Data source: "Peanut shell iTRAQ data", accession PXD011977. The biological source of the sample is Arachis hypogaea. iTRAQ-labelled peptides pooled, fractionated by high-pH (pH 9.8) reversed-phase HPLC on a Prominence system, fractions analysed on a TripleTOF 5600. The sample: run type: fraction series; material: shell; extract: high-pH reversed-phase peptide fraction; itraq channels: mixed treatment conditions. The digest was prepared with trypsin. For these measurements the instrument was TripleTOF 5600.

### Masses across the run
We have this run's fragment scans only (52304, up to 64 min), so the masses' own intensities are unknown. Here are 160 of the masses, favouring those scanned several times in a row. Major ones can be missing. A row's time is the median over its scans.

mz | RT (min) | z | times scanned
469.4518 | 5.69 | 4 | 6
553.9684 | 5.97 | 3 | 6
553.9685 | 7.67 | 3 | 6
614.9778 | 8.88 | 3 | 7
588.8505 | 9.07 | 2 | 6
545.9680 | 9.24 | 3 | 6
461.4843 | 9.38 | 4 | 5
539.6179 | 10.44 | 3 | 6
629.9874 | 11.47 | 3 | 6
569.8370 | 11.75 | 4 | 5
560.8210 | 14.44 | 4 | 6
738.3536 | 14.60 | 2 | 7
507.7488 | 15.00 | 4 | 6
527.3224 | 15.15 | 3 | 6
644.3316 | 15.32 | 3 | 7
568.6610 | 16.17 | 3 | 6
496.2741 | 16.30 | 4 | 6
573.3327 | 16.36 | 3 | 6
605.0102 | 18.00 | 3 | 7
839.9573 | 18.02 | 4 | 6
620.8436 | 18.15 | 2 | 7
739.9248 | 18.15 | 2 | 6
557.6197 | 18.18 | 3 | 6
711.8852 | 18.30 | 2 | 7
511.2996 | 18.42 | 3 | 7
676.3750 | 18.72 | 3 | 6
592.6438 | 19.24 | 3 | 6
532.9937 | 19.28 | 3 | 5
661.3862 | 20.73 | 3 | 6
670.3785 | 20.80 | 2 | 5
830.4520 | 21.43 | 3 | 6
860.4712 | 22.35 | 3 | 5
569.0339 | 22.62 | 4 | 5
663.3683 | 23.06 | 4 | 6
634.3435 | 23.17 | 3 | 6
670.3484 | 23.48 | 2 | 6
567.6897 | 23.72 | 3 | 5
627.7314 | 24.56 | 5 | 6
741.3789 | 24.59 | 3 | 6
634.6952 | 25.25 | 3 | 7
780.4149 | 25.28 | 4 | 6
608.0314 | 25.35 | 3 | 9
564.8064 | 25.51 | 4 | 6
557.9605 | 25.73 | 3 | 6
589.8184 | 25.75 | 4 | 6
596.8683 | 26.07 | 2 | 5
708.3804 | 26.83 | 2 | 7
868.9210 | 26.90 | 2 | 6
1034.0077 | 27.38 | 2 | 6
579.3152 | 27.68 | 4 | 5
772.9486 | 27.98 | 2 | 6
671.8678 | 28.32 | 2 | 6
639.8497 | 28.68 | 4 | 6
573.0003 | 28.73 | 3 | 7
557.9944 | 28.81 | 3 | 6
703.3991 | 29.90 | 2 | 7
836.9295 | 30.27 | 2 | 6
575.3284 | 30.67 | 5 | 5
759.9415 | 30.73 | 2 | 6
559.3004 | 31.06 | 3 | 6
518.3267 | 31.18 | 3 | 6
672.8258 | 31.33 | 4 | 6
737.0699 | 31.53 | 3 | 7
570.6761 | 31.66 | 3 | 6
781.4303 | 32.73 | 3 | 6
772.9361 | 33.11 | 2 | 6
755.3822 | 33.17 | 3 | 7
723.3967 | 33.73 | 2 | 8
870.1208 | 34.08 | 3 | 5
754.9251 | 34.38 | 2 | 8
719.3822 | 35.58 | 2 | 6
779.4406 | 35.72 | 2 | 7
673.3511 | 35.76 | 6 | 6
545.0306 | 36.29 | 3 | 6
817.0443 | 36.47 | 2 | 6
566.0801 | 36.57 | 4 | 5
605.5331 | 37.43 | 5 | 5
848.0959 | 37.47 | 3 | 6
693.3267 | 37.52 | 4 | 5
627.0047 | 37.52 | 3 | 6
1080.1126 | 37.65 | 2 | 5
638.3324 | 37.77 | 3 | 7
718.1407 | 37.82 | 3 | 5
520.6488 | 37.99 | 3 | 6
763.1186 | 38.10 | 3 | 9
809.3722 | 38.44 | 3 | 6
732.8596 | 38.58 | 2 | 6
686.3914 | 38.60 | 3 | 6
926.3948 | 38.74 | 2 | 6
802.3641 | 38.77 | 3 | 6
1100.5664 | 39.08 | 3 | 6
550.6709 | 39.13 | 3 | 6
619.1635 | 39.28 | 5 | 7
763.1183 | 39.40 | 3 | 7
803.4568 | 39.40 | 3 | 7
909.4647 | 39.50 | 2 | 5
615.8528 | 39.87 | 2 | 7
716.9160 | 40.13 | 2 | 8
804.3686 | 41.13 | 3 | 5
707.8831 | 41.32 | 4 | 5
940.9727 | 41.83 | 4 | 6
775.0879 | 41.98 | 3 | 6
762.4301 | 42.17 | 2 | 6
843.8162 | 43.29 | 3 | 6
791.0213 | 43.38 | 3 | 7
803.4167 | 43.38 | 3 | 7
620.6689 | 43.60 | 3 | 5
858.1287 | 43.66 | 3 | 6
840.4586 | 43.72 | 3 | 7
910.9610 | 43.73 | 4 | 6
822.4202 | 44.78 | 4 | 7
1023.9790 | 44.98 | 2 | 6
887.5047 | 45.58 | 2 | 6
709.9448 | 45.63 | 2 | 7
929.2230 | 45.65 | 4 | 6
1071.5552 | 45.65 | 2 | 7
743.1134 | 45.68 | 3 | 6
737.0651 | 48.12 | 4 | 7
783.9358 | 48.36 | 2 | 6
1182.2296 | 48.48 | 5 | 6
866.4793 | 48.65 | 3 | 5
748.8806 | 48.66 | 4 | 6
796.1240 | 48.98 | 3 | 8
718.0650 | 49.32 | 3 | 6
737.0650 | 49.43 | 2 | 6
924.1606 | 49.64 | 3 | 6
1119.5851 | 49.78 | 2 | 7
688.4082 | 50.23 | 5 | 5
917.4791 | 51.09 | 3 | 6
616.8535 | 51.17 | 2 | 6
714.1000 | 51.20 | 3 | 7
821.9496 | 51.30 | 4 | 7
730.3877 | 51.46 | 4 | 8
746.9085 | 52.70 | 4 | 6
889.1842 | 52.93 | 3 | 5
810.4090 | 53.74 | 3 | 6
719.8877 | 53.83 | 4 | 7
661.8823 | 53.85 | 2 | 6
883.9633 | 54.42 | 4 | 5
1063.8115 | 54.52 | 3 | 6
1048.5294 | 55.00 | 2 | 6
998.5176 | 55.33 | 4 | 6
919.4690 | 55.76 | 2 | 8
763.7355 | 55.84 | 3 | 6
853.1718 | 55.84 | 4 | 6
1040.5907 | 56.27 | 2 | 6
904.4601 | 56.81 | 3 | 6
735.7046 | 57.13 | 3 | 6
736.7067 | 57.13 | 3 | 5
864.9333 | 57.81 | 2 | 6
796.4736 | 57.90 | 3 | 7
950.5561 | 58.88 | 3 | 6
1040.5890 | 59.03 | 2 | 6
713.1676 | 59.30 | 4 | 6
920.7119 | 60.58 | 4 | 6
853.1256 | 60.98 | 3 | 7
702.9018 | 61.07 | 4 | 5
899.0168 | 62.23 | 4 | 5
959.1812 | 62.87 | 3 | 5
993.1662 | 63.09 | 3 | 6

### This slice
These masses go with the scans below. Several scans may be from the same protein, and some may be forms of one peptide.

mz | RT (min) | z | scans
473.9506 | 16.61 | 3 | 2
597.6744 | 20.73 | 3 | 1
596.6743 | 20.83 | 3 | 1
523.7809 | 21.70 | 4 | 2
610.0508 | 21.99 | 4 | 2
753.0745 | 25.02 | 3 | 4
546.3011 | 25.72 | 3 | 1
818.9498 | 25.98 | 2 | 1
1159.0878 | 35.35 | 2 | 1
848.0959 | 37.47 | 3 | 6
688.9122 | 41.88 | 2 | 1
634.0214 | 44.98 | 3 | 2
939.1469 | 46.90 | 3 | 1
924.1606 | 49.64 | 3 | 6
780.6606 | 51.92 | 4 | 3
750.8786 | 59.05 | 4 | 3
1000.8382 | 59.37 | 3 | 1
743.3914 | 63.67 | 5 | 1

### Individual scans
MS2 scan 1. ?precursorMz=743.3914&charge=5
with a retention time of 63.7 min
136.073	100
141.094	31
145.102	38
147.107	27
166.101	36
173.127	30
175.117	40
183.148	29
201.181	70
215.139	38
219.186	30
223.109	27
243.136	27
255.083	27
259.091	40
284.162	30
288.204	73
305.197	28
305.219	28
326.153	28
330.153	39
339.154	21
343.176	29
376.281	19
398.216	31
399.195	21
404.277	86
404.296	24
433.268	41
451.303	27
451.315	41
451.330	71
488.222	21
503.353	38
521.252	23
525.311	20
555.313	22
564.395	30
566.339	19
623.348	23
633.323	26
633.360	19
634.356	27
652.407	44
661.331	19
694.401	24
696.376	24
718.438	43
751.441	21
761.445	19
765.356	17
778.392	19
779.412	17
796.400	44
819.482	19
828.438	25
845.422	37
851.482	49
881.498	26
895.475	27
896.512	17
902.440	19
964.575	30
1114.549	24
Assignment: unknown

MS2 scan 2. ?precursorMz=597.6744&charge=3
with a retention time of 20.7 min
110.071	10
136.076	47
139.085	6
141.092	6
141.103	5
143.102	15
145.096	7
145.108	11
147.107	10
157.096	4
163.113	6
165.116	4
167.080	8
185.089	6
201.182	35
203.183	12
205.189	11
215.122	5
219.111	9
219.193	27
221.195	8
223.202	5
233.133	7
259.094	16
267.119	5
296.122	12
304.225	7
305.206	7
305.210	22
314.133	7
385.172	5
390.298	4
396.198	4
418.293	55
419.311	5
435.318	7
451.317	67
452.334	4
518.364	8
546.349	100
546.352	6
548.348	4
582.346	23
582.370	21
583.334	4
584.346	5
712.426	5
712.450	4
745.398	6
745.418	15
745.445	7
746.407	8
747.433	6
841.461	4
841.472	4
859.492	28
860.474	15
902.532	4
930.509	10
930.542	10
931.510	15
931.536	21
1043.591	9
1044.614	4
Assignment: (+304.21)-LQPSEAIYMK(+304.21) via the M+3 peak (prob. 0.99)
Peaks accounted for:
110.071	10 [?]
136.076	47 [Y immonium]
139.085	6 [?]
141.092	6 [?]
141.103	5 [?]
143.102	15 [?]
145.096	7 [?]
145.108	11 [?]
147.107	10 [?]
157.096	4 [?]
163.113	6 [?]
165.116	4 [?]
167.080	8 [?]
185.089	6 [?]
201.182	35 [?]
203.183	12 [?]
205.189	11 [?]
215.122	5 [?]
219.111	9 [?]
219.193	27 [?]
221.195	8 [?]
223.202	5 [?]
233.133	7 [?]
259.094	16 [?]
267.119	5 [?]
296.122	12 [internal PSE-H2O]
304.225	7 [?]
305.206	7 [?]
305.210	22 [tag ion]
314.133	7 [internal PSE]
385.172	5 [internal PSEA]
390.298	4 [a1]
396.198	4 [?]
418.293	55 [b1]
419.311	5 [?]
435.318	7 [?]
451.317	67 [y1]
452.334	4 [?]
518.364	8 [a2]
546.349	100 [?]
546.352	6 [b2]
548.348	4 [?]
582.346	23 [?]
582.370	21 [y2]
583.334	4 [?]
584.346	5 [?]
712.426	5 [b4-H2O]
712.450	4 [?]
745.398	6 [?]
745.418	15 [y3]
745.445	7 [?]
746.407	8 [?]
747.433	6 [?]
841.461	4 [?]
841.472	4 [b5-H2O]
859.492	28 [b5]
860.474	15 [?]
902.532	4 [?]
930.509	10 [b6]
930.542	10 [?]
931.510	15 [b6 13C]
931.536	21 [?]
1043.591	9 [b7]
1044.614	4 [?]

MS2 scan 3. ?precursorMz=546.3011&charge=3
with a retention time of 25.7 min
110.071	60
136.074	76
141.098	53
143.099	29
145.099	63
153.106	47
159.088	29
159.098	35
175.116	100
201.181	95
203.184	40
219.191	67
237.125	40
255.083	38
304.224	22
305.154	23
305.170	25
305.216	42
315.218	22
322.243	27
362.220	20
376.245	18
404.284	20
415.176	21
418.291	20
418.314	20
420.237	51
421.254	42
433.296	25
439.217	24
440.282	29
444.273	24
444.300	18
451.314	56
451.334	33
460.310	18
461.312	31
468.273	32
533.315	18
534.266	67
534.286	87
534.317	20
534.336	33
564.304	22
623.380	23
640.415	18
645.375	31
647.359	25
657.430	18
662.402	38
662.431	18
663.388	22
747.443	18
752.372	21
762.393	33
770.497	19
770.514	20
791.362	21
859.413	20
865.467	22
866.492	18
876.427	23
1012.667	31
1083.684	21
Assignment: (+304.21)-DNIDNVQIVFR (prob. 0.99)
Peaks accounted for:
110.071	60 [?]
136.074	76 [?]
141.098	53 [?]
143.099	29 [?]
145.099	63 [?]
153.106	47 [?]
159.088	29 [?]
159.098	35 [?]
175.116	100 [y1]
201.181	95 [?]
203.184	40 [?]
219.191	67 [?]
237.125	40 [?]
255.083	38 [?]
304.224	22 [?]
305.154	23 [y2-NH3]
305.170	25 [?]
305.216	42 [?]
315.218	22 [?]
322.243	27 [?]
362.220	20 [?]
376.245	18 [?]
404.284	20 [?]
415.176	21 [?]
418.291	20 [?]
418.314	20 [?]
420.237	51 [b1]
421.254	42 [y3]
433.296	25 [?]
439.217	24 [?]
440.282	29 [internal VQIV]
444.273	24 [?]
444.300	18 [?]
451.314	56 [?]
451.334	33 [?]
460.310	18 [?]
461.312	31 [?]
468.273	32 [?]
533.315	18 [?]
534.266	67 [?]
534.286	87 [b2]
534.317	20 [?]
534.336	33 [y4]
564.304	22 [?]
623.380	23 [?]
640.415	18 [?]
645.375	31 [y5-NH3]
647.359	25 [b3]
657.430	18 [?]
662.402	38 [y5]
662.431	18 [?]
663.388	22 [?]
747.443	18 [?]
752.372	21 [?]
762.393	33 [b4]
770.497	19 [?]
770.514	20 [?]
791.362	21 [?]
859.413	20 [b5-NH3]
865.467	22 [?]
866.492	18 [?]
876.427	23 [b5]
1012.667	31 [?]
1083.684	21 [?]

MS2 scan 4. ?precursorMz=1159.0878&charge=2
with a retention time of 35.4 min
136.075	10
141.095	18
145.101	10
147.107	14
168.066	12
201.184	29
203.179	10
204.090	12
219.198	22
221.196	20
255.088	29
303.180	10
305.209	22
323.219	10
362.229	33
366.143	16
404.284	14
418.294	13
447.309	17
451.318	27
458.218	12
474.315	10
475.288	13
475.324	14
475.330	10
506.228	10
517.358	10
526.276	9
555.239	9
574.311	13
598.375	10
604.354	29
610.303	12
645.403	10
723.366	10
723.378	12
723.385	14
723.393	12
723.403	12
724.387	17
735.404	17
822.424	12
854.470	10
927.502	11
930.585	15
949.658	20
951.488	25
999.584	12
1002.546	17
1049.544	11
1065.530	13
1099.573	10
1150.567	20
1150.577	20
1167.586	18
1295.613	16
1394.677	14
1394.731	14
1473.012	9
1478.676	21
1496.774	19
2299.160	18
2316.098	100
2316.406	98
Assignment: (+304.21)-GLEMSTVQSELDLSYGQR (prob. 0.99)
Peaks accounted for:
136.075	10 [Y immonium]
141.095	18 [?]
145.101	10 [?]
147.107	14 [?]
168.066	12 [?]
201.184	29 [?]
203.179	10 [?]
204.090	12 [?]
219.198	22 [?]
221.196	20 [?]
255.088	29 [?]
303.180	10 [y2]
305.209	22 [?]
323.219	10 [?]
362.229	33 [b1]
366.143	16 [?]
404.284	14 [?]
418.294	13 [?]
447.309	17 [?]
451.318	27 [?]
458.218	12 [?]
474.315	10 [?]
475.288	13 [?]
475.324	14 [b2]
475.330	10 [?]
506.228	10 [y4-NH3]
517.358	10 [?]
526.276	9 [?]
555.239	9 [?]
574.311	13 [?]
598.375	10 [?]
604.354	29 [b3]
610.303	12 [y5]
645.403	10 [?]
723.366	10 [?]
723.378	12 [y6]
723.385	14 [?]
723.393	12 [?]
723.403	12 [?]
724.387	17 [?]
735.404	17 [b4]
822.424	12 [b5]
854.470	10 [?]
927.502	11 [?]
930.585	15 [?]
949.658	20 [?]
951.488	25 [y8]
999.584	12 [?]
1002.546	17 [?]
1049.544	11 [?]
1065.530	13 [?]
1099.573	10 [?]
1150.567	20 [?]
1150.577	20 [parent-NH3(2+)]
1167.586	18 [y10]
1295.613	16 [y11]
1394.677	14 [y12]
1394.731	14 [?]
1473.012	9 [?]
1478.676	21 [?]
1496.774	19 [?]
2299.160	18 [?]
2316.098	100 [?]
2316.406	98 [?]

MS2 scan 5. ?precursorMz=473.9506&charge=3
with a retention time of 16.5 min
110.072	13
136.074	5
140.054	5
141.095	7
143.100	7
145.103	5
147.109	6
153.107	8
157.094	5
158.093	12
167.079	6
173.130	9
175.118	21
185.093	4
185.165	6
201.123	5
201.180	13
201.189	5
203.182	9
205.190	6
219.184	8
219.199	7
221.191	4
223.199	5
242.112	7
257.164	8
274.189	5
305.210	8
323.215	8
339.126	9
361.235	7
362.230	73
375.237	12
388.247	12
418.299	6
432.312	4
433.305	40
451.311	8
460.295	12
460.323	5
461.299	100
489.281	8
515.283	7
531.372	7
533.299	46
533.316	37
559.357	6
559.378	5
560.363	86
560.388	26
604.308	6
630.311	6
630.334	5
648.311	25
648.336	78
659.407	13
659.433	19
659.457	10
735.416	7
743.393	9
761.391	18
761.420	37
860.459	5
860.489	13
Assignment: (+304.21)-GVVVIDGTTVR (prob. 0.99)
Peaks accounted for:
110.072	13 [?]
136.074	5 [?]
140.054	5 [?]
141.095	7 [?]
143.100	7 [?]
145.103	5 [?]
147.109	6 [?]
153.107	8 [?]
157.094	5 [?]
158.093	12 [y1-NH3]
167.079	6 [?]
173.130	9 [internal TV-CO]
175.118	21 [y1]
185.093	4 [?]
185.165	6 [?]
201.123	5 [internal TV]
201.180	13 [?]
201.189	5 [?]
203.182	9 [?]
205.190	6 [?]
219.184	8 [?]
219.199	7 [?]
221.191	4 [?]
223.199	5 [?]
242.112	7 [?]
257.164	8 [y2-NH3]
274.189	5 [y2]
305.210	8 [tag ion]
323.215	8 [?]
339.126	9 [?]
361.235	7 [?]
362.230	73 [b1]
375.237	12 [y3]
388.247	12 [?]
418.299	6 [?]
432.312	4 [?]
433.305	40 [a2]
451.311	8 [?]
460.295	12 [?]
460.323	5 [?]
461.299	100 [b2]
489.281	8 [?]
515.283	7 [?]
531.372	7 [?]
533.299	46 [y5]
533.316	37 [?]
559.357	6 [?]
559.378	5 [?]
560.363	86 [b3]
560.388	26 [?]
604.308	6 [?]
630.311	6 [y6-H2O]
630.334	5 [?]
648.311	25 [?]
648.336	78 [y6]
659.407	13 [?]
659.433	19 [b4]
659.457	10 [?]
735.416	7 [?]
743.393	9 [y7-H2O]
761.391	18 [?]
761.420	37 [y7]
860.459	5 [?]
860.489	13 [y8]

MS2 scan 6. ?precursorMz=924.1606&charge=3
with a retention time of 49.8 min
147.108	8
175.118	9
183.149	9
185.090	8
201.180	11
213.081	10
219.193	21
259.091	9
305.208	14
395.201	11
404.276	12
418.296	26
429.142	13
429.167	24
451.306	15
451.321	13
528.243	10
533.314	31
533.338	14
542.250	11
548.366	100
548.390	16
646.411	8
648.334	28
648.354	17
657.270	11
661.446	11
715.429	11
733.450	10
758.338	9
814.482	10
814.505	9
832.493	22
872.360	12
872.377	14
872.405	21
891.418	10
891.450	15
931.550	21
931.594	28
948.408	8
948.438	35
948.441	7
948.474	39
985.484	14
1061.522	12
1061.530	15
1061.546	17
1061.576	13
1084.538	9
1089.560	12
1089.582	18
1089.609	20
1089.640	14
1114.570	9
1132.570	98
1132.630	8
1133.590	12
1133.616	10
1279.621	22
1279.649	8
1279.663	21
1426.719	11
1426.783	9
Assignment: (+304.21)-VLESVVPISDDEVVLGQYEGYR (prob. 0.90)
Peaks accounted for:
147.108	8 [?]
175.118	9 [y1]
183.149	9 [?]
185.090	8 [?]
201.180	11 [?]
213.081	10 [?]
219.193	21 [?]
259.091	9 [?]
305.208	14 [?]
395.201	11 [y3]
404.276	12 [b1]
418.296	26 [?]
429.142	13 [?]
429.167	24 [?]
451.306	15 [?]
451.321	13 [?]
528.243	10 [?]
533.314	31 [?]
533.338	14 [?]
542.250	11 [?]
548.366	100 [?]
548.390	16 [?]
646.411	8 [b3]
648.334	28 [?]
648.354	17 [?]
657.270	11 [?]
661.446	11 [?]
715.429	11 [b4-H2O]
733.450	10 [b4]
758.338	9 [?]
814.482	10 [?]
814.505	9 [b5-H2O]
832.493	22 [b5]
872.360	12 [?]
872.377	14 [y7]
872.405	21 [?]
891.418	10 [?]
891.450	15 [?]
931.550	21 [?]
931.594	28 [b6]
948.408	8 [?]
948.438	35 [?]
948.441	7 [?]
948.474	39 [?]
985.484	14 [y8]
1061.522	12 [?]
1061.530	15 [?]
1061.546	17 [?]
1061.576	13 [?]
1084.538	9 [y9]
1089.560	12 [?]
1089.582	18 [?]
1089.609	20 [?]
1089.640	14 [?]
1114.570	9 [?]
1132.570	98 [?]
1132.630	8 [?]
1133.590	12 [?]
1133.616	10 [?]
1279.621	22 [?]
1279.649	8 [?]
1279.663	21 [?]
1426.719	11 [?]
1426.783	9 [?]

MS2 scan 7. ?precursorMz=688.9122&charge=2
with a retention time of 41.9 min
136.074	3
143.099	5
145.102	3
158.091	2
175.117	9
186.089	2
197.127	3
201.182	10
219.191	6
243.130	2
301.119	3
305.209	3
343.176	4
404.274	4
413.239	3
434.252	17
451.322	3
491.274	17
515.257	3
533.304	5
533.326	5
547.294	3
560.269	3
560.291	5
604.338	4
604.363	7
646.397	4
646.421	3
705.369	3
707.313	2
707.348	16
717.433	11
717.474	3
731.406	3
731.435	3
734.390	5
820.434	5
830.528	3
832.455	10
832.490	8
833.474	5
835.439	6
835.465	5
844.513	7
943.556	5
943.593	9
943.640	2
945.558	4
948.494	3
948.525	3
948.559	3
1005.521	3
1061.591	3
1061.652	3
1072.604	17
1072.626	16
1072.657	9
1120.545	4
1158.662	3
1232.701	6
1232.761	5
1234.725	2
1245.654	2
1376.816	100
Assignment: (+304.21)-EVIAILMQR (prob. 0.99)
Peaks accounted for:
136.074	3 [?]
143.099	5 [?]
145.102	3 [?]
158.091	2 [y1-NH3]
175.117	9 [y1]
186.089	2 [?]
197.127	3 [?]
201.182	10 [?]
219.191	6 [?]
243.130	2 [?]
301.119	3 [?]
305.209	3 [tag ion]
343.176	4 [?]
404.274	4 [?]
413.239	3 [?]
434.252	17 [b1]
451.322	3 [?]
491.274	17 [?]
515.257	3 [?]
533.304	5 [?]
533.326	5 [b2]
547.294	3 [y4]
560.269	3 [?]
560.291	5 [?]
604.338	4 [?]
604.363	7 [?]
646.397	4 [b3]
646.421	3 [?]
705.369	3 [?]
707.313	2 [?]
707.348	16 [?]
717.433	11 [b4]
717.474	3 [?]
731.406	3 [?]
731.435	3 [y6]
734.390	5 [?]
820.434	5 [?]
830.528	3 [b5]
832.455	10 [?]
832.490	8 [?]
833.474	5 [?]
835.439	6 [?]
835.465	5 [?]
844.513	7 [y7]
943.556	5 [?]
943.593	9 [y8]
943.640	2 [?]
945.558	4 [?]
948.494	3 [?]
948.525	3 [?]
948.559	3 [?]
1005.521	3 [?]
1061.591	3 [?]
1061.652	3 [?]
1072.604	17 [?]
1072.626	16 [?]
1072.657	9 [?]
1120.545	4 [?]
1158.662	3 [?]
1232.701	6 [?]
1232.761	5 [?]
1234.725	2 [?]
1245.654	2 [?]
1376.816	100 [parent]

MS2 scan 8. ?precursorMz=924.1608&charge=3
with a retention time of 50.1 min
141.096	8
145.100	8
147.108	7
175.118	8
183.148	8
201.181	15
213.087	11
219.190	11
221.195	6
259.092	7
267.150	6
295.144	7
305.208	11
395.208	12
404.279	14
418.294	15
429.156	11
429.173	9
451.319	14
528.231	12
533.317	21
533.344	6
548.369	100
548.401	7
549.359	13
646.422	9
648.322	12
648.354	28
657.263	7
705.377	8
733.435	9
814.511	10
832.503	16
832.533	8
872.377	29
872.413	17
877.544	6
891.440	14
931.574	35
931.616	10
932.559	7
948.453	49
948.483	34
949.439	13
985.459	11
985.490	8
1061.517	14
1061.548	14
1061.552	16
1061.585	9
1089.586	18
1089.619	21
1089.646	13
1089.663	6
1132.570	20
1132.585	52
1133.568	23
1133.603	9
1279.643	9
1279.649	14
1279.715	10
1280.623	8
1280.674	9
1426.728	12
Same precursor as scan 6 and at about the same time. The peaks in common include that scan's b1, b4, b5, b6, y1 and y7.
Assignment: (+304.21)-VLESVVPISDDEVVLGQYEGYR (prob. 0.90)
Peaks accounted for:
141.096	8 [?]
145.100	8 [?]
147.108	7 [?]
175.118	8 [y1]
183.148	8 [?]
201.181	15 [?]
213.087	11 [?]
219.190	11 [?]
221.195	6 [?]
259.092	7 [?]
267.150	6 [?]
295.144	7 [?]
305.208	11 [?]
395.208	12 [?]
404.279	14 [b1]
418.294	15 [?]
429.156	11 [?]
429.173	9 [?]
451.319	14 [?]
528.231	12 [?]
533.317	21 [?]
533.344	6 [?]
548.369	100 [?]
548.401	7 [?]
549.359	13 [?]
646.422	9 [?]
648.322	12 [y11-NH3(2+)]
648.354	28 [?]
657.263	7 [?]
705.377	8 [?]
733.435	9 [b4]
814.511	10 [?]
832.503	16 [b5]
832.533	8 [?]
872.377	29 [y7]
872.413	17 [?]
877.544	6 [?]
891.440	14 [?]
931.574	35 [b6]
931.616	10 [?]
932.559	7 [?]
948.453	49 [?]
948.483	34 [?]
949.439	13 [?]
985.459	11 [y8]
985.490	8 [?]
1061.517	14 [?]
1061.548	14 [?]
1061.552	16 [?]
1061.585	9 [?]
1089.586	18 [?]
1089.619	21 [?]
1089.646	13 [?]
1089.663	6 [?]
1132.570	20 [?]
1132.585	52 [?]
1133.568	23 [?]
1133.603	9 [?]
1279.643	9 [?]
1279.649	14 [?]
1279.715	10 [?]
1280.623	8 [?]
1280.674	9 [?]
1426.728	12 [?]

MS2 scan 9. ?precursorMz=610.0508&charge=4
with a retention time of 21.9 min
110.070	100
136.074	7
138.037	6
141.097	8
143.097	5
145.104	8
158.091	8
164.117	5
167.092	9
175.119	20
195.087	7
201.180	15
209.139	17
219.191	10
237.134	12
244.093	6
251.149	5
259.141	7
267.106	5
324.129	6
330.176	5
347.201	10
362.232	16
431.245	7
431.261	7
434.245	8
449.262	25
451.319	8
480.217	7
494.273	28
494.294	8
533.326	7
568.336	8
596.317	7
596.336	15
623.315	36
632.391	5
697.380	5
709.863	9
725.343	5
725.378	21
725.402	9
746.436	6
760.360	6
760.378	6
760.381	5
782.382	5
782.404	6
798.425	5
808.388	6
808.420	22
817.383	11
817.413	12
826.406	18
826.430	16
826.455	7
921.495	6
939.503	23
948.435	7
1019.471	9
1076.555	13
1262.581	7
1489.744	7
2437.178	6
Assignment: (+304.21)-GSFETIHVQDAMGHEFATR (prob. 0.99)
Peaks accounted for:
110.070	100 [H immonium]
136.074	7 [?]
138.037	6 [?]
141.097	8 [?]
143.097	5 [?]
145.104	8 [?]
158.091	8 [y1-NH3]
164.117	5 [?]
167.092	9 [internal GH-CO]
175.119	20 [y1]
195.087	7 [internal GH]
201.180	15 [?]
209.139	17 [internal HV-CO]
219.191	10 [?]
237.134	12 [internal HV]
244.093	6 [internal QD]
251.149	5 [internal IH]
259.141	7 [y2-NH3]
267.106	5 [?]
324.129	6 [internal GHE]
330.176	5 [y3-NH3]
347.201	10 [y3]
362.232	16 [b1]
431.245	7 [?]
431.261	7 [b2-H2O]
434.245	8 [?]
449.262	25 [b2]
451.319	8 [?]
480.217	7 [internal HVQD]
494.273	28 [y4]
494.294	8 [?]
533.326	7 [?]
568.336	8 [a3]
596.317	7 [?]
596.336	15 [b3]
623.315	36 [y5]
632.391	5 [?]
697.380	5 [a4]
709.863	9 [b10(2+)]
725.343	5 [?]
725.378	21 [b4]
725.402	9 [?]
746.436	6 [?]
760.360	6 [?]
760.378	6 [y6]
760.381	5 [?]
782.382	5 [?]
782.404	6 [?]
798.425	5 [a5]
808.388	6 [?]
808.420	22 [b5-H2O]
817.383	11 [y7]
817.413	12 [?]
826.406	18 [?]
826.430	16 [b5]
826.455	7 [?]
921.495	6 [b6-H2O]
939.503	23 [b6]
948.435	7 [y8]
1019.471	9 [y9]
1076.555	13 [b7]
1262.581	7 [y11]
1489.744	7 [b11]
2437.178	6 [parent]

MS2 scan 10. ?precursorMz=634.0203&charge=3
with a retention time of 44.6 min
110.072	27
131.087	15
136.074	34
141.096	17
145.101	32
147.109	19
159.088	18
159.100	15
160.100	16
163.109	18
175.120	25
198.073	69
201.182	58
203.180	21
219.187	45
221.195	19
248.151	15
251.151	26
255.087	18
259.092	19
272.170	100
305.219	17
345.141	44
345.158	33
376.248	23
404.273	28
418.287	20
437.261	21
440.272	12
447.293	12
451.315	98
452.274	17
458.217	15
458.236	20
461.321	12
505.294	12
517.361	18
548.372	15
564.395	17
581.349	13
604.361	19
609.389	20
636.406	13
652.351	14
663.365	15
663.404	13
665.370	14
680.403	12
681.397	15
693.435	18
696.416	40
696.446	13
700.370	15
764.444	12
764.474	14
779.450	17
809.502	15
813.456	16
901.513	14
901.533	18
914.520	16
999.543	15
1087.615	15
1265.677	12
Assignment: (+304.21)-LAFQHWIEAIDPR (prob. 0.99)
Peaks accounted for:
110.072	27 [H immonium]
131.087	15 [?]
136.074	34 [?]
141.096	17 [?]
145.101	32 [?]
147.109	19 [?]
159.088	18 [?]
159.100	15 [?]
160.100	16 [?]
163.109	18 [?]
175.120	25 [y1]
198.073	69 [?]
201.182	58 [?]
203.180	21 [?]
219.187	45 [?]
221.195	19 [?]
248.151	15 [?]
251.151	26 [?]
255.087	18 [?]
259.092	19 [?]
272.170	100 [y2]
305.219	17 [?]
345.141	44 [?]
345.158	33 [?]
376.248	23 [?]
404.273	28 [?]
418.287	20 [?]
437.261	21 [?]
440.272	12 [?]
447.293	12 [?]
451.315	98 [?]
452.274	17 [?]
458.217	15 [?]
458.236	20 [?]
461.321	12 [?]
505.294	12 [?]
517.361	18 [?]
548.372	15 [?]
564.395	17 [?]
581.349	13 [?]
604.361	19 [?]
609.389	20 [?]
636.406	13 [b3]
652.351	14 [?]
663.365	15 [?]
663.404	13 [?]
665.370	14 [b8(2+)]
680.403	12 [?]
681.397	15 [?]
693.435	18 [?]
696.416	40 [?]
696.446	13 [?]
700.370	15 [y6]
764.444	12 [?]
764.474	14 [b4]
779.450	17 [?]
809.502	15 [?]
813.456	16 [y7]
901.513	14 [b5]
901.533	18 [?]
914.520	16 [?]
999.543	15 [y8]
1087.615	15 [b6]
1265.677	12 [?]

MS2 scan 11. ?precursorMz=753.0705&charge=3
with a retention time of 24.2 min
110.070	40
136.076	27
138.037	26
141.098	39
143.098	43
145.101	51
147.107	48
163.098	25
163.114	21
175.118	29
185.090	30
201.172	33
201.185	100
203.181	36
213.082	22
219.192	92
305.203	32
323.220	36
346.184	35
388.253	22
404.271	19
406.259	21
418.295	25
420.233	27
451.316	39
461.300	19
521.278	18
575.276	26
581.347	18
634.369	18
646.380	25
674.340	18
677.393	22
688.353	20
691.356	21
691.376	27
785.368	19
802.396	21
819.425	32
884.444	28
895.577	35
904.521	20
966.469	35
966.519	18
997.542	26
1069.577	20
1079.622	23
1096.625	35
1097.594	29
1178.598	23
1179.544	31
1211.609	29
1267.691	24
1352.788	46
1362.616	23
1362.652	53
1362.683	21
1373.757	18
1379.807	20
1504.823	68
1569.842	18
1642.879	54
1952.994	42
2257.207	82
Assignment: (+304.21)-TGK(+304.21)PSPDMFLEAAER (prob. 0.90)
Peaks accounted for:
110.070	40 [?]
136.076	27 [?]
138.037	26 [?]
141.098	39 [?]
143.098	43 [?]
145.101	51 [?]
147.107	48 [?]
163.098	25 [?]
163.114	21 [?]
175.118	29 [y1]
185.090	30 [?]
201.172	33 [?]
201.185	100 [?]
203.181	36 [?]
213.082	22 [?]
219.192	92 [?]
305.203	32 [?]
323.220	36 [?]
346.184	35 [?]
388.253	22 [?]
404.271	19 [?]
406.259	21 [b1]
418.295	25 [?]
420.233	27 [?]
451.316	39 [?]
461.300	19 [?]
521.278	18 [?]
575.276	26 [y5]
581.347	18 [?]
634.369	18 [?]
646.380	25 [b7(2+)]
674.340	18 [?]
677.393	22 [?]
688.353	20 [y6]
691.356	21 [?]
691.376	27 [?]
785.368	19 [?]
802.396	21 [?]
819.425	32 [?]
884.444	28 [?]
895.577	35 [b3]
904.521	20 [?]
966.469	35 [y8]
966.519	18 [?]
997.542	26 [?]
1069.577	20 [?]
1079.622	23 [?]
1096.625	35 [?]
1097.594	29 [?]
1178.598	23 [?]
1179.544	31 [?]
1211.609	29 [?]
1267.691	24 [?]
1352.788	46 [?]
1362.616	23 [?]
1362.652	53 [?]
1362.683	21 [?]
1373.757	18 [?]
1379.807	20 [?]
1504.823	68 [?]
1569.842	18 [b9]
1642.879	54 [?]
1952.994	42 [?]
2257.207	82 [parent]

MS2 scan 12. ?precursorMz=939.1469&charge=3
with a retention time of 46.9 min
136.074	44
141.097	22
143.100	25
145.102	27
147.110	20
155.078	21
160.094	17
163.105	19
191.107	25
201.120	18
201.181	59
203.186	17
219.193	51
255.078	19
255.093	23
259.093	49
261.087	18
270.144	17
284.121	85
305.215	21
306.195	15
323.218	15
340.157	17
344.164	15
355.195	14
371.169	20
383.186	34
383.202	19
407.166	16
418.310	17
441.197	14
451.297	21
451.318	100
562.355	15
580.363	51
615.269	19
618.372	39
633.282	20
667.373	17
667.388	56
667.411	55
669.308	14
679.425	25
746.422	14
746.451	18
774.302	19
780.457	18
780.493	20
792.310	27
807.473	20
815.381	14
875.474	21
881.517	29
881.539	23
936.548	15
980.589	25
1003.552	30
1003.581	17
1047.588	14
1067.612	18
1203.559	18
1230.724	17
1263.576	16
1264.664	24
Assignment: ISMSEEDLLNAPGEVYSVTLSEK(+304.21) (prob. 0.90)
Peaks accounted for:
136.074	44 [Y immonium]
141.097	22 [?]
143.100	25 [?]
145.102	27 [?]
147.110	20 [?]
155.078	21 [?]
160.094	17 [?]
163.105	19 [?]
191.107	25 [?]
201.120	18 [b2]
201.181	59 [?]
203.186	17 [?]
219.193	51 [?]
255.078	19 [?]
255.093	23 [?]
259.093	49 [?]
261.087	18 [?]
270.144	17 [?]
284.121	85 [internal PGE]
305.215	21 [?]
306.195	15 [?]
323.218	15 [?]
340.157	17 [?]
344.164	15 [?]
355.195	14 [?]
371.169	20 [?]
383.186	34 [?]
383.202	19 [?]
407.166	16 [?]
418.310	17 [?]
441.197	14 [?]
451.297	21 [?]
451.318	100 [y1]
562.355	15 [y2-H2O]
580.363	51 [y2]
615.269	19 [?]
618.372	39 [?]
633.282	20 [internal PGEVYS]
667.373	17 [?]
667.388	56 [y3]
667.411	55 [?]
669.308	14 [?]
679.425	25 [?]
746.422	14 [?]
746.451	18 [?]
774.302	19 [b7-H2O]
780.457	18 [?]
780.493	20 [?]
792.310	27 [b7]
807.473	20 [?]
815.381	14 [?]
875.474	21 [?]
881.517	29 [y5]
881.539	23 [?]
936.548	15 [?]
980.589	25 [y6]
1003.552	30 [y16-H2O(2+)]
1003.581	17 [?]
1047.588	14 [?]
1067.612	18 [y7]
1203.559	18 [b11]
1230.724	17 [?]
1263.576	16 [?]
1264.664	24 [?]

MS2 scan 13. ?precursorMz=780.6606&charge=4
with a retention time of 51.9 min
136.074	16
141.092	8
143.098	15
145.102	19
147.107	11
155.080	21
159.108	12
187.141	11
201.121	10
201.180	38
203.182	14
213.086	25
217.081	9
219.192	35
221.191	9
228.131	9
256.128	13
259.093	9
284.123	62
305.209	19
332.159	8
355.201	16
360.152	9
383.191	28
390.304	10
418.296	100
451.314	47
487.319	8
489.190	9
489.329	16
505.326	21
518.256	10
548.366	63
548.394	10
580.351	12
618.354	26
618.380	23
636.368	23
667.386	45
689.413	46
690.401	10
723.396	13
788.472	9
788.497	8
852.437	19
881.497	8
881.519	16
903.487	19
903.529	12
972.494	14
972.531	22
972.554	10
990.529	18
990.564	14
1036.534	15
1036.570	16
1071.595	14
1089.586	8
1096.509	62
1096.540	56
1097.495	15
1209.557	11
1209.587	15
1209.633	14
Compared with scan 12, the neutral mass is about 304.19 Da heavier. The peaks in common include that scan's y1, y2, y3 and y5. Shifted by that mass: that scan's b2 to 505.33, b7 to 1096.51.
Assignment: (+304.21)-ISMSEEDLLNAPGEVYSVTLSEK(+304.21) (prob. 0.99)
Peaks accounted for:
136.074	16 [Y immonium]
141.092	8 [?]
143.098	15 [?]
145.102	19 [?]
147.107	11 [?]
155.080	21 [?]
159.108	12 [?]
187.141	11 [?]
201.121	10 [?]
201.180	38 [?]
203.182	14 [?]
213.086	25 [?]
217.081	9 [?]
219.192	35 [?]
221.191	9 [?]
228.131	9 [?]
256.128	13 [?]
259.093	9 [?]
284.123	62 [internal PGE]
305.209	19 [tag ion]
332.159	8 [?]
355.201	16 [?]
360.152	9 [?]
383.191	28 [internal PGEV]
390.304	10 [a1]
418.296	100 [b1]
451.314	47 [y1]
487.319	8 [b2-H2O]
489.190	9 [?]
489.329	16 [?]
505.326	21 [b2]
518.256	10 [?]
548.366	63 [?]
548.394	10 [?]
580.351	12 [y2]
618.354	26 [b3-H2O]
618.380	23 [?]
636.368	23 [b3]
667.386	45 [y3]
689.413	46 [?]
690.401	10 [?]
723.396	13 [b4]
788.472	9 [?]
788.497	8 [?]
852.437	19 [b5]
881.497	8 [?]
881.519	16 [y5]
903.487	19 [?]
903.529	12 [?]
972.494	14 [?]
972.531	22 [?]
972.554	10 [?]
990.529	18 [?]
990.564	14 [?]
1036.534	15 [?]
1036.570	16 [?]
1071.595	14 [?]
1089.586	8 [?]
1096.509	62 [b7]
1096.540	56 [?]
1097.495	15 [?]
1209.557	11 [?]
1209.587	15 [b8]
1209.633	14 [?]

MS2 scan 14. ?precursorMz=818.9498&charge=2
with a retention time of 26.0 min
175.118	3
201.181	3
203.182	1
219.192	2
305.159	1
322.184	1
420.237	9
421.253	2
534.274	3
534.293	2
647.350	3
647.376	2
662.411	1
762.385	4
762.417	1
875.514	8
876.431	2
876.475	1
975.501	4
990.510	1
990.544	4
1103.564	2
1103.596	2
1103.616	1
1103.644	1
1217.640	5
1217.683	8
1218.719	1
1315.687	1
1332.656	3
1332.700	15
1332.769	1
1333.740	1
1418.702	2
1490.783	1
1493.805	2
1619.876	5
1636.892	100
Same neutral mass as scan 3, in a different charge state and at about the same time. The peaks in common include that scan's b1, b2, b4, b5, y1, y3 and y5.
Assignment: (+304.21)-DNIDNVQIVFR (prob. 0.99)
Peaks accounted for:
175.118	3 [y1]
201.181	3 [?]
203.182	1 [?]
219.192	2 [?]
305.159	1 [y2-NH3]
322.184	1 [y2]
420.237	9 [b1]
421.253	2 [y3]
534.274	3 [b2]
534.293	2 [?]
647.350	3 [?]
647.376	2 [b3]
662.411	1 [y5]
762.385	4 [b4]
762.417	1 [?]
875.514	8 [y7]
876.431	2 [b5]
876.475	1 [?]
975.501	4 [b6]
990.510	1 [?]
990.544	4 [y8]
1103.564	2 [b7]
1103.596	2 [?]
1103.616	1 [y9]
1103.644	1 [?]
1217.640	5 [?]
1217.683	8 [y10]
1218.719	1 [?]
1315.687	1 [?]
1332.656	3 [?]
1332.700	15 [?]
1332.769	1 [?]
1333.740	1 [?]
1418.702	2 [?]
1490.783	1 [?]
1493.805	2 [?]
1619.876	5 [?]
1636.892	100 [parent]

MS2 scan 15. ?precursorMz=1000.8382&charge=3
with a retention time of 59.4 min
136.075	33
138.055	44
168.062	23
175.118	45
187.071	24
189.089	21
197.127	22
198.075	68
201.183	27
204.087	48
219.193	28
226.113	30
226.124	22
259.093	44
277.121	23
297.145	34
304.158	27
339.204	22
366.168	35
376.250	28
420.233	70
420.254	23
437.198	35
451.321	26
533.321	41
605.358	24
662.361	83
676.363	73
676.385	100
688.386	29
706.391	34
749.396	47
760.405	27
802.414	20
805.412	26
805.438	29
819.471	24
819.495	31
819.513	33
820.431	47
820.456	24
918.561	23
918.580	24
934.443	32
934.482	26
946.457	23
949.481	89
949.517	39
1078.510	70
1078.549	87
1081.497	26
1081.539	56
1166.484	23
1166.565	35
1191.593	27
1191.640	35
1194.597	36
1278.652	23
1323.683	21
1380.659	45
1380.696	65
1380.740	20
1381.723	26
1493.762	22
Assignment: (+304.21)-DLESAEELSTQIGELFEEPQIYR (prob. 0.99)
Peaks accounted for:
136.075	33 [Y immonium]
138.055	44 [?]
168.062	23 [?]
175.118	45 [y1]
187.071	24 [?]
189.089	21 [?]
197.127	22 [?]
198.075	68 [?]
201.183	27 [?]
204.087	48 [?]
219.193	28 [?]
226.113	30 [?]
226.124	22 [?]
259.093	44 [?]
277.121	23 [?]
297.145	34 [?]
304.158	27 [?]
339.204	22 [internal PQI]
366.168	35 [?]
376.250	28 [?]
420.233	70 [b1]
420.254	23 [?]
437.198	35 [?]
451.321	26 [?]
533.321	41 [b2]
605.358	24 [?]
662.361	83 [b3]
676.363	73 [?]
676.385	100 [y5]
688.386	29 [?]
706.391	34 [?]
749.396	47 [b4]
760.405	27 [?]
802.414	20 [b5-H2O]
805.412	26 [y6]
805.438	29 [?]
819.471	24 [?]
819.495	31 [?]
819.513	33 [?]
820.431	47 [b5]
820.456	24 [?]
918.561	23 [?]
918.580	24 [?]
934.443	32 [?]
934.482	26 [?]
946.457	23 [?]
949.481	89 [b6]
949.517	39 [?]
1078.510	70 [b7]
1078.549	87 [?]
1081.497	26 [?]
1081.539	56 [y8]
1166.484	23 [?]
1166.565	35 [?]
1191.593	27 [b8]
1191.640	35 [?]
1194.597	36 [y9]
1278.652	23 [b9]
1323.683	21 [y10]
1380.659	45 [?]
1380.696	65 [y11]
1380.740	20 [?]
1381.723	26 [?]
1493.762	22 [y12]

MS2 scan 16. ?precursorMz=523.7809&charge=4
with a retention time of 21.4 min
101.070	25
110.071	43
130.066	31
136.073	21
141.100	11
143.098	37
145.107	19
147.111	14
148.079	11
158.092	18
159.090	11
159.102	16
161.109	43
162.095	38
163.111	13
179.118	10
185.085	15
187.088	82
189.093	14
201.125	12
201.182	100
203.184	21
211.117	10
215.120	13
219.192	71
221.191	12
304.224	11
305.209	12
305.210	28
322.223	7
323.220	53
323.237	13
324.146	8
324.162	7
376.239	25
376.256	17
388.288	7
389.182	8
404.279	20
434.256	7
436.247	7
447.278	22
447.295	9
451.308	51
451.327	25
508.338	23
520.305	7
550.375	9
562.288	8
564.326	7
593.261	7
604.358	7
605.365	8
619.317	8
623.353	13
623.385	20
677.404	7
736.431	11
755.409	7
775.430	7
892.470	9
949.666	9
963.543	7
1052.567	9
Assignment: none found

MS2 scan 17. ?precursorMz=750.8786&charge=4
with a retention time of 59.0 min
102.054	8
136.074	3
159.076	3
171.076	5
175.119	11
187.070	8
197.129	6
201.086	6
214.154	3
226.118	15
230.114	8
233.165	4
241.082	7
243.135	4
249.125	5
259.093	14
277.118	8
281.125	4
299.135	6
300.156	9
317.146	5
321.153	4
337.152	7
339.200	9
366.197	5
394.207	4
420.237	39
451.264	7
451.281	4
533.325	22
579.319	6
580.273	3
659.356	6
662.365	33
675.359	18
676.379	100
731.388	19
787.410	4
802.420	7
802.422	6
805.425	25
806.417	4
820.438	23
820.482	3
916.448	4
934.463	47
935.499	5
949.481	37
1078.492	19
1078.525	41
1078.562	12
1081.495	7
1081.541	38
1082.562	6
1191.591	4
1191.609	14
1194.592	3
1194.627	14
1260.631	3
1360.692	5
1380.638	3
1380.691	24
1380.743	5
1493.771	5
Same neutral mass as scan 15, at another charge and at about the same time. The peaks in common include that scan's b7, b8, y1, y5, y6, y8, y11 and y12.
Assignment: (+304.21)-DLESAEELSTQIGELFEEPQIYR (prob. 0.99)
Peaks accounted for:
102.054	8 [E immonium]
136.074	3 [Y immonium]
159.076	3 [internal SA]
171.076	5 [?]
175.119	11 [y1]
187.070	8 [internal GE]
197.129	6 [?]
201.086	6 [internal AE]
214.154	3 [?]
226.118	15 [internal PQ]
230.114	8 [internal TQ]
233.165	4 [?]
241.082	7 [internal EE-H2O]
243.135	4 [internal LE]
249.125	5 [internal FE-CO]
259.093	14 [internal EE]
277.118	8 [internal FE]
281.125	4 [?]
299.135	6 [internal STQ-H2O]
300.156	9 [internal IGE]
317.146	5 [internal STQ]
321.153	4 [y2-NH3]
337.152	7 [?]
339.200	9 [?]
366.197	5 [?]
394.207	4 [y6-H2O(2+)]
420.237	39 [b1]
451.264	7 [y3]
451.281	4 [?]
533.325	22 [b2]
579.319	6 [y4]
580.273	3 [?]
659.356	6 [y5-NH3]
662.365	33 [b3]
675.359	18 [?]
676.379	100 [y5]
731.388	19 [b4-H2O]
787.410	4 [y6-H2O]
802.420	7 [y13-H2O(2+)]
802.422	6 [b5-H2O]
805.425	25 [y6]
806.417	4 [?]
820.438	23 [b5]
820.482	3 [?]
916.448	4 [y7-H2O]
934.463	47 [y7]
935.499	5 [?]
949.481	37 [b6]
1078.492	19 [?]
1078.525	41 [b7]
1078.562	12 [?]
1081.495	7 [?]
1081.541	38 [y8]
1082.562	6 [?]
1191.591	4 [?]
1191.609	14 [b8]
1194.592	3 [?]
1194.627	14 [y9]
1260.631	3 [b9-H2O]
1360.692	5 [?]
1380.638	3 [?]
1380.691	24 [y11]
1380.743	5 [?]
1493.771	5 [y12]

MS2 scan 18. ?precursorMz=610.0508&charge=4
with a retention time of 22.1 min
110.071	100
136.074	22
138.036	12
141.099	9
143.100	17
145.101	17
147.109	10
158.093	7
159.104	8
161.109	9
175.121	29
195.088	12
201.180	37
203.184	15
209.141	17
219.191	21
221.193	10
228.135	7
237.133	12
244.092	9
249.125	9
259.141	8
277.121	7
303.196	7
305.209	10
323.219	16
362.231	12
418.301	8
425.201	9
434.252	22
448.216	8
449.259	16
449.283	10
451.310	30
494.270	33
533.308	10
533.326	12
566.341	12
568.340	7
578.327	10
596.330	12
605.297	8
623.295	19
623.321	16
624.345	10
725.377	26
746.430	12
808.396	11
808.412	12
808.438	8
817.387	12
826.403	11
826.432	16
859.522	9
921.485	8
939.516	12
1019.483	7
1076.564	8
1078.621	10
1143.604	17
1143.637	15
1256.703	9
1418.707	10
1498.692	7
The same precursor as scan 9 and at about the same time. Shared peaks include that scan's b5, b6, b7, y1, y4, y5, y7 and y9.
Assignment: (+304.21)-GSFETIHVQDAMGHEFATR (prob. 0.99)
Peaks accounted for:
110.071	100 [H immonium]
136.074	22 [?]
138.036	12 [?]
141.099	9 [?]
143.100	17 [?]
145.101	17 [?]
147.109	10 [?]
158.093	7 [y1-NH3]
159.104	8 [?]
161.109	9 [?]
175.121	29 [y1]
195.088	12 [internal GH]
201.180	37 [?]
203.184	15 [?]
209.141	17 [internal HV-CO]
219.191	21 [?]
221.193	10 [?]
228.135	7 [internal VQ]
237.133	12 [internal HV]
244.092	9 [internal QD]
249.125	9 [?]
259.141	8 [y2-NH3]
277.121	7 [?]
303.196	7 [?]
305.209	10 [?]
323.219	16 [?]
362.231	12 [b1]
418.301	8 [?]
425.201	9 [?]
434.252	22 [?]
448.216	8 [?]
449.259	16 [b2]
449.283	10 [?]
451.310	30 [?]
494.270	33 [y4]
533.308	10 [?]
533.326	12 [?]
566.341	12 [?]
568.340	7 [a3]
578.327	10 [b3-H2O]
596.330	12 [b3]
605.297	8 [y5-H2O]
623.295	19 [?]
623.321	16 [y5]
624.345	10 [?]
725.377	26 [b4]
746.430	12 [?]
808.396	11 [?]
808.412	12 [b5-H2O]
808.438	8 [?]
817.387	12 [y7]
826.403	11 [?]
826.432	16 [b5]
859.522	9 [?]
921.485	8 [b6-H2O]
939.516	12 [b6]
1019.483	7 [y9]
1076.564	8 [b7]
1078.621	10 [?]
1143.604	17 [?]
1143.637	15 [?]
1256.703	9 [?]
1418.707	10 [b10]
1498.692	7 [y13]

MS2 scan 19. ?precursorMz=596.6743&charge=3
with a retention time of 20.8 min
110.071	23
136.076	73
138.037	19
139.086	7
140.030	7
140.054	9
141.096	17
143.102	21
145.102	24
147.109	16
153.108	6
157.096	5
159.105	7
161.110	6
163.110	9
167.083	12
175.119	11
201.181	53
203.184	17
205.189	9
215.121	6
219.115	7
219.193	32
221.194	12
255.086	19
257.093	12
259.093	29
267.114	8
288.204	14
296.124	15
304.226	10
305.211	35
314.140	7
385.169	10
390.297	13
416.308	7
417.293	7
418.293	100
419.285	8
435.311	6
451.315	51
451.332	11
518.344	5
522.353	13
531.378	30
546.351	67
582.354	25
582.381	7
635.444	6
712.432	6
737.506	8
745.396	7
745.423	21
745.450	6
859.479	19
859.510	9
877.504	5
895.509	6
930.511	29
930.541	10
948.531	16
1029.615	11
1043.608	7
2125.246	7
Assignment: (+304.21)-LQPSEAIYMK(+304.21) (prob. 0.99)
Peaks accounted for:
110.071	23 [?]
136.076	73 [Y immonium]
138.037	19 [?]
139.086	7 [?]
140.030	7 [?]
140.054	9 [?]
141.096	17 [?]
143.102	21 [?]
145.102	24 [?]
147.109	16 [?]
153.108	6 [?]
157.096	5 [?]
159.105	7 [?]
161.110	6 [?]
163.110	9 [?]
167.083	12 [?]
175.119	11 [?]
201.181	53 [?]
203.184	17 [?]
205.189	9 [?]
215.121	6 [?]
219.115	7 [?]
219.193	32 [?]
221.194	12 [?]
255.086	19 [?]
257.093	12 [?]
259.093	29 [?]
267.114	8 [?]
288.204	14 [?]
296.124	15 [?]
304.226	10 [?]
305.211	35 [tag ion]
314.140	7 [?]
385.169	10 [internal PSEA]
390.297	13 [a1]
416.308	7 [?]
417.293	7 [?]
418.293	100 [b1]
419.285	8 [?]
435.311	6 [?]
451.315	51 [y1]
451.332	11 [?]
518.344	5 [?]
522.353	13 [?]
531.378	30 [?]
546.351	67 [b2]
582.354	25 [y2]
582.381	7 [?]
635.444	6 [?]
712.432	6 [b4-H2O]
737.506	8 [?]
745.396	7 [?]
745.423	21 [y3]
745.450	6 [?]
859.479	19 [b5]
859.510	9 [?]
877.504	5 [?]
895.509	6 [?]
930.511	29 [b6]
930.541	10 [?]
948.531	16 [?]
1029.615	11 [?]
1043.608	7 [b7]
2125.246	7 [?]

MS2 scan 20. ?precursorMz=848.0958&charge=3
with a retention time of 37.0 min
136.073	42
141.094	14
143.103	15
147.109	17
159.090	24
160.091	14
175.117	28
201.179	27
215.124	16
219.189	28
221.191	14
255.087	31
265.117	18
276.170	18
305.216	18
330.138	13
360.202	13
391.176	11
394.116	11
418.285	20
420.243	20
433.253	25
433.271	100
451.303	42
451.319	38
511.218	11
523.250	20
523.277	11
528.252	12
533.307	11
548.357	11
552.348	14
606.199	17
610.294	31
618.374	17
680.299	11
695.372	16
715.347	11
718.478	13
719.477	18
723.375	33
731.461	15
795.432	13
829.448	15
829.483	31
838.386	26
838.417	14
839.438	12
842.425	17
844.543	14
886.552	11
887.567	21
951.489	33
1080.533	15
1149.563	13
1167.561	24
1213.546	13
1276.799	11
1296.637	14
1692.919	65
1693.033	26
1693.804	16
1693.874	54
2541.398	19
Compared with scan 4, this peptide measures about 225.10 Da heavier. The peaks in common include scan 4's y5, y6, y8 and y10.
Assignment: (+304.21)-QPGLEMSTVQSELDLSYGQR (prob. 0.99)
Peaks accounted for:
136.073	42 [Y immonium]
141.094	14 [?]
143.103	15 [?]
147.109	17 [?]
159.090	24 [?]
160.091	14 [?]
175.117	28 [y1]
201.179	27 [?]
215.124	16 [?]
219.189	28 [?]
221.191	14 [?]
255.087	31 [?]
265.117	18 [?]
276.170	18 [?]
305.216	18 [?]
330.138	13 [?]
360.202	13 [y3]
391.176	11 [?]
394.116	11 [?]
418.285	20 [?]
420.243	20 [?]
433.253	25 [?]
433.271	100 [b1]
451.303	42 [?]
451.319	38 [?]
511.218	11 [?]
523.250	20 [?]
523.277	11 [?]
528.252	12 [internal PGLEM]
533.307	11 [?]
548.357	11 [?]
552.348	14 [?]
606.199	17 [?]
610.294	31 [y5]
618.374	17 [?]
680.299	11 [?]
695.372	16 [?]
715.347	11 [?]
718.478	13 [?]
719.477	18 [?]
723.375	33 [y6]
731.461	15 [?]
795.432	13 [?]
829.448	15 [?]
829.483	31 [b5]
838.386	26 [?]
838.417	14 [y7]
839.438	12 [?]
842.425	17 [parent-NH3(3+)]
844.543	14 [?]
886.552	11 [?]
887.567	21 [?]
951.489	33 [y8]
1080.533	15 [y9]
1149.563	13 [y10-H2O]
1167.561	24 [y10]
1213.546	13 [?]
1276.799	11 [?]
1296.637	14 [?]
1692.919	65 [?]
1693.033	26 [?]
1693.804	16 [?]
1693.874	54 [?]
2541.398	19 [?]

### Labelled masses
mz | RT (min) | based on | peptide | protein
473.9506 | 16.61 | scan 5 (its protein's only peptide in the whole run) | (+304.21)-GVVVIDGTTVR | EF-hand domain-containing protein (A0A445EUE7) (rests on one peptide)
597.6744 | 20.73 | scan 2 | (+304.21)-LQPSEAIYMK(+304.21) via the M+3 peak | Glucose-6-phosphate 1-dehydrogenase (A0A445ALT1)
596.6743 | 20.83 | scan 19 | (+304.21)-LQPSEAIYMK(+304.21) | Glucose-6-phosphate 1-dehydrogenase (A0A445ALT1)
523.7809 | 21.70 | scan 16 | unlabelled | -
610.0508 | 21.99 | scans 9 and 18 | (+304.21)-GSFETIHVQDAMGHEFATR | 40S ribosomal protein S4 (A0A444YDJ9)
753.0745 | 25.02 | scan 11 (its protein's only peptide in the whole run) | (+304.21)-TGK(+304.21)PSPDMFLEAAER | riboflavin kinase (A0A445E7S3) (rests on one peptide)
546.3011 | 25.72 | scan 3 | (+304.21)-DNIDNVQIVFR | Glucose-6-phosphate 1-dehydrogenase (A0A445ALT1)
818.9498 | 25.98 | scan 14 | (+304.21)-DNIDNVQIVFR | Glucose-6-phosphate 1-dehydrogenase (A0A445ALT1)
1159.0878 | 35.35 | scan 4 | (+304.21)-GLEMSTVQSELDLSYGQR | Glucose-6-phosphate 1-dehydrogenase (A0A445ALT1)
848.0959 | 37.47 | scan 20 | (+304.21)-QPGLEMSTVQSELDLSYGQR | Glucose-6-phosphate 1-dehydrogenase (A0A445ALT1)
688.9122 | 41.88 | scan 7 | (+304.21)-EVIAILMQR | 40S ribosomal protein S4 (A0A444YDJ9)
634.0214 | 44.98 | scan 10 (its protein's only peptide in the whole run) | (+304.21)-LAFQHWIEAIDPR | IQ domain-containing protein (A0A445E7C0) (rests on one peptide)
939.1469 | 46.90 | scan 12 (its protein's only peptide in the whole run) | ISMSEEDLLNAPGEVYSVTLSEK(+304.21) | Plastocyanin (A0A444YDW8) (rests on one peptide)
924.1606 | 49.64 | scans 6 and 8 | (+304.21)-VLESVVPISDDEVVLGQYEGYR | Glucose-6-phosphate 1-dehydrogenase (A0A445ALT1)
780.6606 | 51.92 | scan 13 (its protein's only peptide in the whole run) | (+304.21)-ISMSEEDLLNAPGEVYSVTLSEK(+304.21) | Plastocyanin (A0A444YDW8) (rests on one peptide)
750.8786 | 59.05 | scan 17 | (+304.21)-DLESAEELSTQIGELFEEPQIYR | Glucose-6-phosphate 1-dehydrogenase (A0A445ALT1)
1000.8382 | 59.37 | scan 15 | (+304.21)-DLESAEELSTQIGELFEEPQIYR | Glucose-6-phosphate 1-dehydrogenase (A0A445ALT1)
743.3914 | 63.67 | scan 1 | unlabelled | -

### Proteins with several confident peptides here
- Scans 2, 3, 4, 6, 8, 14, 15, 17, 19 and 20: 6 peptides of Glucose-6-phosphate 1-dehydrogenase (Ahy_B01g051373, A0A445ALT1). These scans cover residues 241-263, 293-303, 356-377, 449-458 and 463-482 of its 569 residues.
- Scans 7, 9 and 18: 2 peptides of 40S ribosomal protein S4 (Ahy_A07g031815, A0A444YDJ9). These scans cover residues 60-68 and 203-221 of its 264 residues.